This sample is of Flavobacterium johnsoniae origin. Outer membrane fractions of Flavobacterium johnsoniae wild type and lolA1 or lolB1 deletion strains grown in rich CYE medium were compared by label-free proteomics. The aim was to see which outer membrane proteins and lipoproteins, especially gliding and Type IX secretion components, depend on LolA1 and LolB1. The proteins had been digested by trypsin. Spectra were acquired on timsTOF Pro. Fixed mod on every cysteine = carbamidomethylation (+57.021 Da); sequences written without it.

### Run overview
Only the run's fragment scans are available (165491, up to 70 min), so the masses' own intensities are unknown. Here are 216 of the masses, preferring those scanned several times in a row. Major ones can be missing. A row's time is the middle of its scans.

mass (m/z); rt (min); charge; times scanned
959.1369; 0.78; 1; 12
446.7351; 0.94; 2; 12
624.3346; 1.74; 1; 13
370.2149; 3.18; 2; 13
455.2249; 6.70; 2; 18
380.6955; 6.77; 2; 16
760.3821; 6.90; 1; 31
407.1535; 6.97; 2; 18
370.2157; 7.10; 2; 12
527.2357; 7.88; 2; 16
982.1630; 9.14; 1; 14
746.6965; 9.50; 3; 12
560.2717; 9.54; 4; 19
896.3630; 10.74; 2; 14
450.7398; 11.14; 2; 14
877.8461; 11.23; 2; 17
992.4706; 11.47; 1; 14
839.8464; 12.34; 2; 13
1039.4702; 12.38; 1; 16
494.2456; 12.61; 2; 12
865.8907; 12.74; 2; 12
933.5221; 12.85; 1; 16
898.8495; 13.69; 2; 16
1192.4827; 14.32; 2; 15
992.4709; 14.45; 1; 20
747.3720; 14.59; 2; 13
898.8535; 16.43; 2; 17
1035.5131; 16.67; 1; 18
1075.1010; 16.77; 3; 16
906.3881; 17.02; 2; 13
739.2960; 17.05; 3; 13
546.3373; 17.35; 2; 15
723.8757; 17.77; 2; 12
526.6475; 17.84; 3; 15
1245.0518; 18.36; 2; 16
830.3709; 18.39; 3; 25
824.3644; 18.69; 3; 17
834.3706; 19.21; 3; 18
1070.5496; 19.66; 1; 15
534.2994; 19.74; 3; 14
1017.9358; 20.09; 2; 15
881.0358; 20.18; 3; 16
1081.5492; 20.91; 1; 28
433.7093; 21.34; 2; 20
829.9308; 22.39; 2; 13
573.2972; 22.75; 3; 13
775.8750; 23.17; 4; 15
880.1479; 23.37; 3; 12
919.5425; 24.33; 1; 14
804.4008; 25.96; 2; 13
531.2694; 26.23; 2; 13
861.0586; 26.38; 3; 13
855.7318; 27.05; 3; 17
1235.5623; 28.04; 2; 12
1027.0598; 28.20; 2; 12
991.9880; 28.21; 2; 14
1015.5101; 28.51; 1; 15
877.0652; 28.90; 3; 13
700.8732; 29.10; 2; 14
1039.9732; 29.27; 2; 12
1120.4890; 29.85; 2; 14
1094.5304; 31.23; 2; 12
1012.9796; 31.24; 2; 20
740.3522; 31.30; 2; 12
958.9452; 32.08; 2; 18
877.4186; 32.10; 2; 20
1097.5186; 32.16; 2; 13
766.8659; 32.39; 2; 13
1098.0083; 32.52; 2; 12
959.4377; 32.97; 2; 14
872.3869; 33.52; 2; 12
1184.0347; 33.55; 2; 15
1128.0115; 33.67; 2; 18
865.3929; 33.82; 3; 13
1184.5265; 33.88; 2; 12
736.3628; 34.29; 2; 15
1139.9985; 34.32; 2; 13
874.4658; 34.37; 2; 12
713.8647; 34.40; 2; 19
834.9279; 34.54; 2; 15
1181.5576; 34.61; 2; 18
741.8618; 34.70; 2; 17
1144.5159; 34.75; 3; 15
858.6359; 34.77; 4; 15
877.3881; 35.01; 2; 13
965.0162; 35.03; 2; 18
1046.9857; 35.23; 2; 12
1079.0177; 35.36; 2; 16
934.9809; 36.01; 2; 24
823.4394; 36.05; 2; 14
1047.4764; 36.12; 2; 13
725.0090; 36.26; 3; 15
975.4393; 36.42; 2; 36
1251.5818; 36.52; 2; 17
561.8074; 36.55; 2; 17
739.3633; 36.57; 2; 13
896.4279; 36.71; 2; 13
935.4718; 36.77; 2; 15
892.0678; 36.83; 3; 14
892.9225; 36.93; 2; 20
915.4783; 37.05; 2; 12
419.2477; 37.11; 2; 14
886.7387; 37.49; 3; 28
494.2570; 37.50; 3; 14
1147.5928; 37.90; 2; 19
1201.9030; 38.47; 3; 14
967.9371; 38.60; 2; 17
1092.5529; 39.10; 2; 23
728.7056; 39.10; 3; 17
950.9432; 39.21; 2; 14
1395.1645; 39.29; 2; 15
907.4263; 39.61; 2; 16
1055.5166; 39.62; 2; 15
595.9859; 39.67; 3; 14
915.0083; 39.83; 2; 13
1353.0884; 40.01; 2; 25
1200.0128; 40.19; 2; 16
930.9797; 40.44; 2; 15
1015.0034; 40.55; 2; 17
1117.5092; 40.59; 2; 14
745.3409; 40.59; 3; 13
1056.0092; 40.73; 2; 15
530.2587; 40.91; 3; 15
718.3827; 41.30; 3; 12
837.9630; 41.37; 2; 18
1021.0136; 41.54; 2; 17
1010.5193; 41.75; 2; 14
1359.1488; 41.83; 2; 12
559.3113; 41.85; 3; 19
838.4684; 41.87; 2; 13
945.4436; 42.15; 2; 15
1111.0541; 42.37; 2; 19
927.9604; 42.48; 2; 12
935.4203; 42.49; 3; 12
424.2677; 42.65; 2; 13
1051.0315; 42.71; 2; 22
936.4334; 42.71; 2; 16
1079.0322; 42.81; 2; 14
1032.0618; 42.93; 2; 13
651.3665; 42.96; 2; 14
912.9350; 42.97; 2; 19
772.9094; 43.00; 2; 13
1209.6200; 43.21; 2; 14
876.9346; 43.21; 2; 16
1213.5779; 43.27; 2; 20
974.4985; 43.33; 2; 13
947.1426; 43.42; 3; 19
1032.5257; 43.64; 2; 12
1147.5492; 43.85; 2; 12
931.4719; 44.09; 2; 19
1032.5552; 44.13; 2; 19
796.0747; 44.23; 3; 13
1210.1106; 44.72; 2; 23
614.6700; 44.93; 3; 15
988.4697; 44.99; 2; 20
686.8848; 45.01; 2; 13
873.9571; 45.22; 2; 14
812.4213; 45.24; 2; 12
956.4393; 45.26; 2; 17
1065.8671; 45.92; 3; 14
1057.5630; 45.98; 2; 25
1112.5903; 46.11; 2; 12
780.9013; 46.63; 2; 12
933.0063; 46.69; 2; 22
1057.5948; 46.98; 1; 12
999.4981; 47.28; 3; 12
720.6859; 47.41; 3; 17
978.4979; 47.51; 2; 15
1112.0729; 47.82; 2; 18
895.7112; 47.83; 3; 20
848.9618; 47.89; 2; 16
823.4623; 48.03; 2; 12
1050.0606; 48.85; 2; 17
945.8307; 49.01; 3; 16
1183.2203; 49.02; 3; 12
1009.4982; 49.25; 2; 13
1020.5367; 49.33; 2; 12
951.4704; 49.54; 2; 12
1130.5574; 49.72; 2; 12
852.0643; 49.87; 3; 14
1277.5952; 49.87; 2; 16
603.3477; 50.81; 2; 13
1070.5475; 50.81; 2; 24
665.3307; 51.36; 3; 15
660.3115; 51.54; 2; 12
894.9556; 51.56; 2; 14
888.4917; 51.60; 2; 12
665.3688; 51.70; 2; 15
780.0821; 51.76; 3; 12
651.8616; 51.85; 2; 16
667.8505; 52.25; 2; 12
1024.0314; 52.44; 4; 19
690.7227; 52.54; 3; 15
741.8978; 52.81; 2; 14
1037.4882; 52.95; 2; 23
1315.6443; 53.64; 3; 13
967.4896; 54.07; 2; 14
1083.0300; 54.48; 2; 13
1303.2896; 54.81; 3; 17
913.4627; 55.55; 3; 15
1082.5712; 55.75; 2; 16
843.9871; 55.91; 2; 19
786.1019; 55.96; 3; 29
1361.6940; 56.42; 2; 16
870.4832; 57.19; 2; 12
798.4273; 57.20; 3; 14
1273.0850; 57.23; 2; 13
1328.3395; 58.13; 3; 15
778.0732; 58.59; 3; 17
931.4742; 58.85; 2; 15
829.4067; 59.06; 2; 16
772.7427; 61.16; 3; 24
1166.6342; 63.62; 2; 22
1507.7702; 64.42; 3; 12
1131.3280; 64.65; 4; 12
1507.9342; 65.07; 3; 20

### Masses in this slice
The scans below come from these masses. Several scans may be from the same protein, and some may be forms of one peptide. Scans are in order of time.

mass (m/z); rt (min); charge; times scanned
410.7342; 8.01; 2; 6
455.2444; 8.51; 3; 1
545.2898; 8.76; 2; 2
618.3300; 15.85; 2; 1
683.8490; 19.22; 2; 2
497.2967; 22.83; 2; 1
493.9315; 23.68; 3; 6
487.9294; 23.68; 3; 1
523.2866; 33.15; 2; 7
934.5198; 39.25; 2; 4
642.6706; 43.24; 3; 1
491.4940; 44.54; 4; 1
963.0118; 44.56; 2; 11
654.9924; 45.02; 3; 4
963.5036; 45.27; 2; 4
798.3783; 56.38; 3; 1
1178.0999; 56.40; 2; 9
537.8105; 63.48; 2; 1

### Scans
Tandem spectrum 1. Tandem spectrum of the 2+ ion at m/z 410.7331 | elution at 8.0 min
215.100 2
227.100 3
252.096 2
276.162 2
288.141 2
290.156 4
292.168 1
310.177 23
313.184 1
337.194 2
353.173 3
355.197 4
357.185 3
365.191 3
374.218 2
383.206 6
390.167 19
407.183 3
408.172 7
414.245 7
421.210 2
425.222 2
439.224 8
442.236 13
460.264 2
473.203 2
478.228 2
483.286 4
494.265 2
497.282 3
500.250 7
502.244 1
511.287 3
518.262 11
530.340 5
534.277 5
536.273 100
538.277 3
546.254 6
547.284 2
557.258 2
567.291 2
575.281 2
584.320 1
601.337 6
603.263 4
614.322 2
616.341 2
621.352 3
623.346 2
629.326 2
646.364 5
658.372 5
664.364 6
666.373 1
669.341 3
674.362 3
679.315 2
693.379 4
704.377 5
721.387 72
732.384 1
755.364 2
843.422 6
Peaks accounted for:
* 310.177 = y2 +YK
* 439.224 = y3 +E
* 536.273 = y4 +P
* 664.364 = y5 +K
* 721.387 = y6 +G
* 511.287 = b5
* 674.362 = b6 +Y
* 292.168 = y2-H2O
* 421.210 = y3-H2O
* 518.262 = y4-H2O
* 646.364 = y5-H2O
* 494.265 = b5-NH3
* 355.197 = int(KPE)
* 390.167 = int(PEY)
Assignment: VGKPEYK
Chance of being right: 0.99

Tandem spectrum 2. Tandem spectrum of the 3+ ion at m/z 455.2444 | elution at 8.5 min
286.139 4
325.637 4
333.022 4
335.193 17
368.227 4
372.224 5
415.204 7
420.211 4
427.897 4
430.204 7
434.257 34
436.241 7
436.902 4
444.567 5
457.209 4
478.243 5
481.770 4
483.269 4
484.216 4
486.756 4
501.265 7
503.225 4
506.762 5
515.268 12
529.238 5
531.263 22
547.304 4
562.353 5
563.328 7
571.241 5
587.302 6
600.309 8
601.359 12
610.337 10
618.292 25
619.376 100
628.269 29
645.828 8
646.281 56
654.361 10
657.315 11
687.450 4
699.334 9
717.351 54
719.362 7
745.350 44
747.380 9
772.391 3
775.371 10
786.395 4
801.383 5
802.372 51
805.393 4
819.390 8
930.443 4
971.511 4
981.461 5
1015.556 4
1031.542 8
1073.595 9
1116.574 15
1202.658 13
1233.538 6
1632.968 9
Peaks accounted for:
* 335.193 = y3 +STK
* 434.257 = y4 +V
* 562.353 = y5 +K
* 619.376 = y6 +G
* 610.337 = y11²⁺
* 436.241 = y12³⁺ +S
* 430.204 = b4
* 646.281 = b6 +ES
* 745.350 = b7 +V
* 802.372 = b8 +G
* 515.268 = b10²⁺ +KV
* 1116.574 = b11 +S
* 601.359 = y6-H2O
* 1073.595 = y10-NH3
* 1202.658 = y11-NH3
* 628.269 = b6-H2O
* 506.762 = b10-NH3²⁺
* 600.309 = b12-H2O²⁺
* 717.351 = a7
* 372.224 = int(SVGK)
Assignment: GSERESVGKVSTK
Chance of being right: 0.99

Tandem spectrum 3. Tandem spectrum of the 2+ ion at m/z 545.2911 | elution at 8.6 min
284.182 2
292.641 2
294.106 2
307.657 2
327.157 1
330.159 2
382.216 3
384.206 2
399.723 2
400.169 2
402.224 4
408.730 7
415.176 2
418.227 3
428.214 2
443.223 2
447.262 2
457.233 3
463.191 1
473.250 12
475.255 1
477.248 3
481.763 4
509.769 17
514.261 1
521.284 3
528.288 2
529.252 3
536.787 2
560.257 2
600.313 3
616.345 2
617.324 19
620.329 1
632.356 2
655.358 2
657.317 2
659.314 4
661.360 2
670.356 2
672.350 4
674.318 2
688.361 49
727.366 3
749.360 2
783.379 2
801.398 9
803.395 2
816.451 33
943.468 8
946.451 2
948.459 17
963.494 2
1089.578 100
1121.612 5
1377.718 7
Peaks accounted for:
* 418.227 = y4
* 617.324 = y6 +AQ
* 688.361 = y7 +A
* 816.451 = y8 +K
* 408.730 = y8²⁺
* 509.769 = y10²⁺ +AM
* 402.224 = b4
* 473.250 = b5 +A
* 672.350 = b7 +AQ
* 801.398 = b8 +E
* 943.468 = b10 +AA
* 528.288 = y5-H2O
* 529.252 = y5-NH3
* 670.356 = y7-H2O
* 399.723 = y8-H2O²⁺
* 384.206 = b4-H2O
* 783.379 = b8-H2O
* 536.787 = p-NH3²⁺
Assignment: AAMKAAQEAAK
Chance of being right: 0.99

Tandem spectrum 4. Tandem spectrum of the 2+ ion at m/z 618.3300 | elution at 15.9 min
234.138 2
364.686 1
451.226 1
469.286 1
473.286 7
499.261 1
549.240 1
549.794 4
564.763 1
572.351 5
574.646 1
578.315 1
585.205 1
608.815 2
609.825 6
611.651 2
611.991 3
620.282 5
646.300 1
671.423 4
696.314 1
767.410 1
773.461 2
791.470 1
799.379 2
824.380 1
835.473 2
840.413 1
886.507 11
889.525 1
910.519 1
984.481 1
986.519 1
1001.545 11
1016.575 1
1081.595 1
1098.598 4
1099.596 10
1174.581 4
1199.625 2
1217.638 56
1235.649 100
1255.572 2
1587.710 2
Peaks accounted for:
* 473.286 = y4
* 572.351 = y5 +V
* 671.423 = y6 +V
* 886.507 = y8 +NT
* 1001.545 = y9 +D
* 1098.598 = y10 +P
* 549.794 = y10²⁺
* 646.300 = b6-H2O
* 609.825 = p-NH3²⁺
* 1235.649 = p
Assignment: HPDNTVVAQVR
Chance of being right: 0.99

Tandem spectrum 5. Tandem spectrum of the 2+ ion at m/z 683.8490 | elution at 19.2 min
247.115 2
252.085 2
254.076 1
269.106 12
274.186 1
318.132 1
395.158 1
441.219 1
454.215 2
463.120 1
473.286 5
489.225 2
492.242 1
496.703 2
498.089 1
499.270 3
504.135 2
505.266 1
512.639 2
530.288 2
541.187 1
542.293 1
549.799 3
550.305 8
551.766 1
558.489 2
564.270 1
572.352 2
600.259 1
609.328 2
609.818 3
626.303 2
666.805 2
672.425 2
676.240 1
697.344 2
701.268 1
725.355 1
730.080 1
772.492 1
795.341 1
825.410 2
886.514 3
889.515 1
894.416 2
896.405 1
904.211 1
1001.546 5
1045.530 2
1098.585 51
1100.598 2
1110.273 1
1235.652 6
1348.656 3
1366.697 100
Against scan 4, the neutral mass is about 131.04 Da heavier. The peaks in common include that scan's y4, y5, y8, y9, y10 and y10²⁺.
Peaks accounted for:
* 274.186 = y2 +VR
* 473.286 = y4 +AQ
* 572.352 = y5 +V
* 886.514 = y8 +NTV
* 1001.546 = y9 +D
* 1098.585 = y10 +P
* 549.799 = y10²⁺
* 1235.652 = y11 +H
* 269.106 = b2 +MH
* 795.341 = b7
* 894.416 = b8 +V
* 609.328 = y11-H2O²⁺
* 609.818 = y11-NH3²⁺
* 1366.697 = p
Assignment: MHPDNTVVAQVR
Chance of being right: 0.99

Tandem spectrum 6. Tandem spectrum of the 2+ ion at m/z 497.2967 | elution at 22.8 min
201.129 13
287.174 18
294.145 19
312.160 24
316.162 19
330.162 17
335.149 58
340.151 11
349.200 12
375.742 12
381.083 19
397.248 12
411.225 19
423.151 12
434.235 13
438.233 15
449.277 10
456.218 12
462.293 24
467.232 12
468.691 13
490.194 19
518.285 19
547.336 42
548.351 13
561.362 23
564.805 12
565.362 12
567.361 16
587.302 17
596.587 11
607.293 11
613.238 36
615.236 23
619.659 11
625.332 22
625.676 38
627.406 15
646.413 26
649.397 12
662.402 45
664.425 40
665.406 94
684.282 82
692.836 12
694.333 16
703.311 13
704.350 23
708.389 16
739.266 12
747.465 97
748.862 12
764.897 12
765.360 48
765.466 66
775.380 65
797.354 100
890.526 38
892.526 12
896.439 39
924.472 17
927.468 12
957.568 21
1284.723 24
Peaks accounted for: no ion series assigned
Assignment: not identified

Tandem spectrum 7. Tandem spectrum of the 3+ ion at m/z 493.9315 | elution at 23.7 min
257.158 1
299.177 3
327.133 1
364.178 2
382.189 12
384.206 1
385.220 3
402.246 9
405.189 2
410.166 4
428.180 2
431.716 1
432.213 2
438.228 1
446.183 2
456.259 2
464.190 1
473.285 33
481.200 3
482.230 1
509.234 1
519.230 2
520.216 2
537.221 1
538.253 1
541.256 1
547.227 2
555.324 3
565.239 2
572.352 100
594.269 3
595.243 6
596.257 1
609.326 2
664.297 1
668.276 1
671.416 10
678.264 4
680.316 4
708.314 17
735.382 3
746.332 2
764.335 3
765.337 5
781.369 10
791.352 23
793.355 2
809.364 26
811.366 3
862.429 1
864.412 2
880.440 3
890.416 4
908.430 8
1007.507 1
Relative to scan 5, the neutral mass is about 113.09 Da heavier. The peaks in common include scan 5's y4 and y5. Moved by the same mass: that scan's b2 to 382.189 (b3 here), b7 to 908.430 (b8 here), b8 to 1007.507 (b9 here).
Peaks accounted for:
* 402.246 = y3 +QVR
* 473.285 = y4 +A
* 572.352 = y5 +V
* 671.416 = y6 +V
* 382.189 = b3 +IMH
* 594.269 = b5 +PD
* 708.314 = b6 +N
* 809.364 = b7 +T
* 405.189 = b7²⁺
* 908.430 = b8 +V
* 1007.507 = b9 +V
* 257.158 = y2-NH3
* 385.220 = y3-NH3
* 456.259 = y4-NH3
* 555.324 = y5-NH3
* 609.326 = y11-H2O²⁺
* 364.178 = b3-H2O
* 791.352 = b7-H2O
* 890.416 = b8-H2O
* 680.316 = a6
* 781.369 = a7
* 880.440 = a8
* 327.133 = int(PDN)
* 428.180 = int(PDNT)
* 464.190 = int(HPDN)
Assignment: IMHPDNTVVAQVR
Chance of being right: 0.99

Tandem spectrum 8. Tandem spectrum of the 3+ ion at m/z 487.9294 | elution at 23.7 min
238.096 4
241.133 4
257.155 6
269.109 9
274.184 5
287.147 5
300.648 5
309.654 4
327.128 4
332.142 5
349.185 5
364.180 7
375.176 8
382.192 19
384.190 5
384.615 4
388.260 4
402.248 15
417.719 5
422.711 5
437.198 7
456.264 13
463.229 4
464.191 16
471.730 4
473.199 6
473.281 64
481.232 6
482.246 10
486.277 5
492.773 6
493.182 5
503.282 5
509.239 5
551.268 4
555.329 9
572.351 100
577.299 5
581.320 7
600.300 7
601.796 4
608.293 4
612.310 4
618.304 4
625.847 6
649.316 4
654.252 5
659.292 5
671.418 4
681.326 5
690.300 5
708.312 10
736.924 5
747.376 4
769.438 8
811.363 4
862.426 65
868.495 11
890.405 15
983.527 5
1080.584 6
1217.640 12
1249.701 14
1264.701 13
Relative to scan 7, this peptide measures about 18.01 Da lighter. The peaks in common include scan 7's b3, b6, y3, y4, y5 and y6. Shifted by that mass: that scan's b8 to 890.405.
Peaks accounted for:
* 274.184 = y2 +VR
* 402.248 = y3 +Q
* 473.281 = y4 +A
* 572.351 = y5 +V
* 671.418 = y6 +V
* 868.495 = y8 +NT(-18.01)
* 983.527 = y9 +D
* 1080.584 = y10 +P
* 1217.640 = y11 +H
* 382.192 = b3 +IMH
* 708.312 = b6 +PDN
* 890.405 = b8 +T(-18.01)V
* 456.264 = y4-NH3
* 555.329 = y5-NH3
* 364.180 = b3-H2O
* 690.300 = b6-H2O
* 437.198 = b8-NH3²⁺
* 862.426 = a8
* 482.246 = p-NH3³⁺
* 327.128 = int(PDN)
* 464.191 = int(HPDN)
Assignment: IMHPDNT(-18.01)VVAQVR
Chance of being right: 0.85

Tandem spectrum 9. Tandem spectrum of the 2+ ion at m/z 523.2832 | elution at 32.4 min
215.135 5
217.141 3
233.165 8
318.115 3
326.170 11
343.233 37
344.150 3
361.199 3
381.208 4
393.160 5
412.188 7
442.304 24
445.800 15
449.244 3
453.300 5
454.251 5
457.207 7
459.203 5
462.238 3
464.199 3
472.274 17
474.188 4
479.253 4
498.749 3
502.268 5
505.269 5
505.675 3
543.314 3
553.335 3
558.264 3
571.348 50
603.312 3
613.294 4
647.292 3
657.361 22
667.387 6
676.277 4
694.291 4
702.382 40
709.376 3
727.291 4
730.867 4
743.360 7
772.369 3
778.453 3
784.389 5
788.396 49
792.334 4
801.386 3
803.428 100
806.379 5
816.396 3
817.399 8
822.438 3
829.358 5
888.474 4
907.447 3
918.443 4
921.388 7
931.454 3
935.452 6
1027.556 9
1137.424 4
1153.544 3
Peaks accounted for:
* 343.233 = y3 +PVK
* 442.304 = y4 +V
* 571.348 = y5 +E
* 702.382 = y6 +M
* 803.428 = y7 +T
* 553.335 = y5-H2O
* 326.170 = b3-H2O
* 457.207 = b4-H2O
* 215.135 = a2
Assignment: EITMEVPVK
Chance of being right: 0.99

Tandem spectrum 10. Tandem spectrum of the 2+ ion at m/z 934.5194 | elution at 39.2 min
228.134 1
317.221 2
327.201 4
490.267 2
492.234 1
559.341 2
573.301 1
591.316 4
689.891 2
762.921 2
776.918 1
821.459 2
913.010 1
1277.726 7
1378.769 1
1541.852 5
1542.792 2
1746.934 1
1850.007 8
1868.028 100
Peaks accounted for:
* 317.221 = y3 +LGK
* 559.341 = y5 +IE
* 1277.726 = y12
* 1378.769 = y13 +T
* 689.891 = y13²⁺
* 1541.852 = y14 +Y
* 228.134 = b2 +NL
* 327.201 = b3 +V
* 490.267 = b4 +Y
* 591.316 = b5 +T
* 762.921 = y14-NH3²⁺
* 573.301 = b5-H2O
* 1868.028 = p
Assignment: NLVYTPNAHTVVIELGK
Chance of being right: 0.90

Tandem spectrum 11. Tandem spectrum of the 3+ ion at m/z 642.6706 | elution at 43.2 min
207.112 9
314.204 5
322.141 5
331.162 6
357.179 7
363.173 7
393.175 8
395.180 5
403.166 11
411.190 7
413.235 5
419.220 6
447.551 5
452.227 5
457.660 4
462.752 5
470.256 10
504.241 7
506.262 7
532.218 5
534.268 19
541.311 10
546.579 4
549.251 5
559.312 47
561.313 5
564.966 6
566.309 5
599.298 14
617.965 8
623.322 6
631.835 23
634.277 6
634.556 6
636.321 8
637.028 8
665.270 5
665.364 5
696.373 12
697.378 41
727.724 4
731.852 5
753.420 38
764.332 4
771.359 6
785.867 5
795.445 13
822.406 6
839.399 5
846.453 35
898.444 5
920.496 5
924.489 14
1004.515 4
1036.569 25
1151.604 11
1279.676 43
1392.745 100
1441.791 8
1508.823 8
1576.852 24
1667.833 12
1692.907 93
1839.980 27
Peaks accounted for:
* 559.312 = y5
* 696.373 = y6 +H
* 795.445 = y7 +V
* 1036.569 = y9 +IQ
* 1151.604 = y10 +D
* 1279.676 = y11 +Q
* 1392.745 = y12 +L
* 753.420 = y13²⁺ +I
* 1576.852 = y14 +A
* 846.453 = y15²⁺ +N(+0.98)
* 631.835 = y11-NH3²⁺
* 403.166 = b4-H2O
* 207.112 = a2
* 322.141 = a3
* 357.179 = int(LQD)
Assignment: SFN(+0.98)AILQDIQVHPVTDK
Chance of being right: 0.98

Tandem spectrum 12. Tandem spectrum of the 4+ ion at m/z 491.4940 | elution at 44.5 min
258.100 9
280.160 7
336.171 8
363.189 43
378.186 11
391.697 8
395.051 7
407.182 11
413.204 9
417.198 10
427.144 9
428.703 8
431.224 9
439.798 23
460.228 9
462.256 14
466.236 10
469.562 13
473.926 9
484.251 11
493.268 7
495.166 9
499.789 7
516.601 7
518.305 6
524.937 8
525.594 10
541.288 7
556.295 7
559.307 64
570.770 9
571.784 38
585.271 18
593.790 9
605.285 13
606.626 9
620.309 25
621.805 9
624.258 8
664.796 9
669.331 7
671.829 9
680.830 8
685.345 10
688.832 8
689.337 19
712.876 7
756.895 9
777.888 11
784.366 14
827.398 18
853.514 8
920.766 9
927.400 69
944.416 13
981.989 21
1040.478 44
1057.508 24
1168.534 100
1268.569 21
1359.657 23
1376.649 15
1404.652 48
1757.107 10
Peaks accounted for: no ion series assigned
Assignment: unassigned

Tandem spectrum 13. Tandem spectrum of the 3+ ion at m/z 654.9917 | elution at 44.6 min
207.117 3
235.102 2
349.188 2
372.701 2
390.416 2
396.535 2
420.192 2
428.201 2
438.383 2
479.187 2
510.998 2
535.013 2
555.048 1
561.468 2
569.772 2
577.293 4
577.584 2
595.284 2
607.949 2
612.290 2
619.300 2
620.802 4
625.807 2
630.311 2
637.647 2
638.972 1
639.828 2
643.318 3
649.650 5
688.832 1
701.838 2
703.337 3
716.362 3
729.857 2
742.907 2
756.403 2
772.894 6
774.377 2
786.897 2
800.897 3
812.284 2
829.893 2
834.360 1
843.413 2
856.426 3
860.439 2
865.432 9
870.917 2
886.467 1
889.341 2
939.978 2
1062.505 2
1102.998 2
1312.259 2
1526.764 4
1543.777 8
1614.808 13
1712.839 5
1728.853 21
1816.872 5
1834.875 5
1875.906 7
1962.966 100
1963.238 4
Peaks accounted for:
* 595.284 = y10²⁺
* 1543.777 = y13 +ILQ
* 1614.808 = y14 +A
* 1728.853 = y15 +N
* 1875.906 = y16 +F
* 420.192 = b4
* 800.897 = b14²⁺
* 1816.872 = b16 +TD
* 1526.764 = y13-NH3
* 856.426 = y15-NH3²⁺
* 756.403 = b7-H2O
* 1962.966 = p
Assignment: SFNAILQDIQVHPVTDK, carrying a calcium ion in place of two protons (+37.947 Da) at an undetermined site
Chance of being right: 0.25

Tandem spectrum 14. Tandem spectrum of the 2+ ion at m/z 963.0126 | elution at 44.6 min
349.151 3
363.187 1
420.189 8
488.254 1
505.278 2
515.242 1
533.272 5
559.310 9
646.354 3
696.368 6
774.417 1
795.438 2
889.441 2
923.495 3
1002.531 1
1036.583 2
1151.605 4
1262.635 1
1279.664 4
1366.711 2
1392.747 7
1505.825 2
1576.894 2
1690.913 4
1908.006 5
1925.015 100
Relative to scan 11, this peptide measures about 0.98 Da lighter. The peaks in common include scan 11's y5, y6, y7, y9, y10, y11 and y12.
Peaks accounted for:
* 363.187 = y3 +TDK
* 559.310 = y5 +PV
* 696.368 = y6 +H
* 795.438 = y7 +V
* 923.495 = y8 +Q
* 1036.583 = y9 +I
* 1151.605 = y10 +D
* 1279.664 = y11 +Q
* 1392.747 = y12 +L
* 1505.825 = y13 +I
* 1690.913 = y15 +NA
* 349.151 = b3 +SFN
* 420.189 = b4 +A
* 533.272 = b5 +I
* 646.354 = b6 +L
* 774.417 = b7 +Q
* 889.441 = b8 +D
* 1002.531 = b9 +I
* 1366.711 = b12 +QVH
* 1262.635 = y11-NH3
* 505.278 = a5
* 1925.015 = p
Assignment: SFNAILQDIQVHPVTDK
Chance of being right: 0.99

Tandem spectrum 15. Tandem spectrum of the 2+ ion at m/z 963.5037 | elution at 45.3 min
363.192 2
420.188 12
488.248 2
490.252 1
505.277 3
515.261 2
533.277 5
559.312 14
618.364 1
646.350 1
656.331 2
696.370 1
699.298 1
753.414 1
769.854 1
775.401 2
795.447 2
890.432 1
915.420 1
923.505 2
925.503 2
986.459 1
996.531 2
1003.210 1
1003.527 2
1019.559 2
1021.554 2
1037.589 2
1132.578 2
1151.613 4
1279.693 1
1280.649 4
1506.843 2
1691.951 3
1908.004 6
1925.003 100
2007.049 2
The same neutral mass as scan 11, in a different charge state, but 2 min later. A modification may sit on another residue here, which would move the fragments between the two sites. Shared peaks include that scan's y5, y6, y7 and y10.
Peaks accounted for:
* 363.192 = y3 +TDK
* 559.312 = y5 +PV
* 696.370 = y6 +H
* 795.447 = y7 +V
* 923.505 = y8 +Q
* 1151.613 = y10 +DI
* 1280.649 = y11 +Q(+0.98)
* 1506.843 = y13 +IL
* 420.188 = b4
* 533.277 = b5 +I
* 646.350 = b6 +L
* 775.401 = b7 +Q(+0.98)
* 890.432 = b8 +D
* 1003.527 = b9 +I
* 1019.559 = y9-NH3
* 515.261 = b5-H2O
* 505.277 = a5
* 618.364 = a6
Assignment: SFNAILQ(+0.98)DIQVHPVTDK
Chance of being right: 0.99

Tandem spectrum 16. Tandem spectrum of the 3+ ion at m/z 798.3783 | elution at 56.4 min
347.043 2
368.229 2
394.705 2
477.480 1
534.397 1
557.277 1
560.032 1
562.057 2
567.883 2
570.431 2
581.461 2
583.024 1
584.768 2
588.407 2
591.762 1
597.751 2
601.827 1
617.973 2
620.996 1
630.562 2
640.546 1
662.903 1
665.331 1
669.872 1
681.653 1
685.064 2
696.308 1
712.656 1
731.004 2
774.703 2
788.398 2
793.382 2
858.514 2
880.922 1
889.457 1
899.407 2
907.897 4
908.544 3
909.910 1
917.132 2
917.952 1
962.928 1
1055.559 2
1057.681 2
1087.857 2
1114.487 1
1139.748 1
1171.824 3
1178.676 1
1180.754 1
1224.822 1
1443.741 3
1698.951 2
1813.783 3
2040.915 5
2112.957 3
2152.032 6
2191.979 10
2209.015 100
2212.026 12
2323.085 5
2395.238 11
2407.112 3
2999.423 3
Peaks accounted for: no ion series assigned
Assignment: unknown

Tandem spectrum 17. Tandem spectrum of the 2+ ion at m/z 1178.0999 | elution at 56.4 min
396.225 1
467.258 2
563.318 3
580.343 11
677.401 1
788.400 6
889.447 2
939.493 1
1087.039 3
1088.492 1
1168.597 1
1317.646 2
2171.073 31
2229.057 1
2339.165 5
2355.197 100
Peaks accounted for:
* 788.400 = y7
* 889.447 = y8 +T
* 1317.646 = y12
* 2171.073 = y20
* 467.258 = b5
* 580.343 = b6 +L
* 677.401 = b7 +P
* 939.493 = b9 +DF
* 563.318 = b6-NH3
* 2355.197 = p
* 396.225 = int(LPAN)
Assignment: ALPANLPDFVEADITPLEMGNK
Chance of being right: 0.90

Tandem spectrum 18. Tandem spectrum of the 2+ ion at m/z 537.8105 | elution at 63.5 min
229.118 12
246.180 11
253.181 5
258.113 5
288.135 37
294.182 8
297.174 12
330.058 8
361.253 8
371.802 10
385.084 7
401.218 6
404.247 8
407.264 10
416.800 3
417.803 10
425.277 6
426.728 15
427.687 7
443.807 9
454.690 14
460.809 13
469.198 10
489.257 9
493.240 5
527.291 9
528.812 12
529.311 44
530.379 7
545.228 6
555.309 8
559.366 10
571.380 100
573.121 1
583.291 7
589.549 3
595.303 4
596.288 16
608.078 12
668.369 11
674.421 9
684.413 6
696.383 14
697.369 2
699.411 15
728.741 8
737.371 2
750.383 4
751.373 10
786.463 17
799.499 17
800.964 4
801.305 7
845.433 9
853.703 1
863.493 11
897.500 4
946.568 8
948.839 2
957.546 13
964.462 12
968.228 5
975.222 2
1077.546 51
Peaks accounted for: no ion series assigned
Assignment: none found

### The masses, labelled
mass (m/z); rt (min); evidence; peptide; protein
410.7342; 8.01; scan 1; VGKPEYK; rplY
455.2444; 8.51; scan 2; GSERESVGKVSTK; rplY
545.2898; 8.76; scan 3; AAMKAAQEAAK; rplY
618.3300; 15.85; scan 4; HPDNTVVAQVR; rplY
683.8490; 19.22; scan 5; MHPDNTVVAQVR; rplY
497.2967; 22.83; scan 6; unknown; -
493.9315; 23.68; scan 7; IMHPDNTVVAQVR; rplY
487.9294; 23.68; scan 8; IMHPDNT(-18.01)VVAQVR; rplY
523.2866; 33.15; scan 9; EITMEVPVK; rplY
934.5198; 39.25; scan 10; NLVYTPNAHTVVIELGK; rplY
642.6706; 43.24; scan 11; SFN(+0.98)AILQDIQVHPVTDK; rplY
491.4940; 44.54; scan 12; unknown; -
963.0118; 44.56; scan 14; SFNAILQDIQVHPVTDK; rplY
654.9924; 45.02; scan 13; SFNAILQDIQVHPVTDK with a calcium ion in place of two protons (+37.947 Da); the site is not settled (only a guess); rplY, if the peptide is right
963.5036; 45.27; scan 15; SFNAILQ(+0.98)DIQVHPVTDK; rplY
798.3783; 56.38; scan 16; unknown; -
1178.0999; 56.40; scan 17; ALPANLPDFVEADITPLEMGNK; rplY
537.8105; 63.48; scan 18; unknown; -

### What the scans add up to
- Scans 1, 2, 3, 4, 5, 7, 8, 9, 10, 11, 14, 15 and 17: 10 peptides of Large ribosomal subunit protein bL25 (rplY, A5FKV4). These scans cover residues 8-20, 50-66, 69-85, 99-107, 132-153, 159-178 and 182-192 of its 203 residues. Scan 13 may belong here too.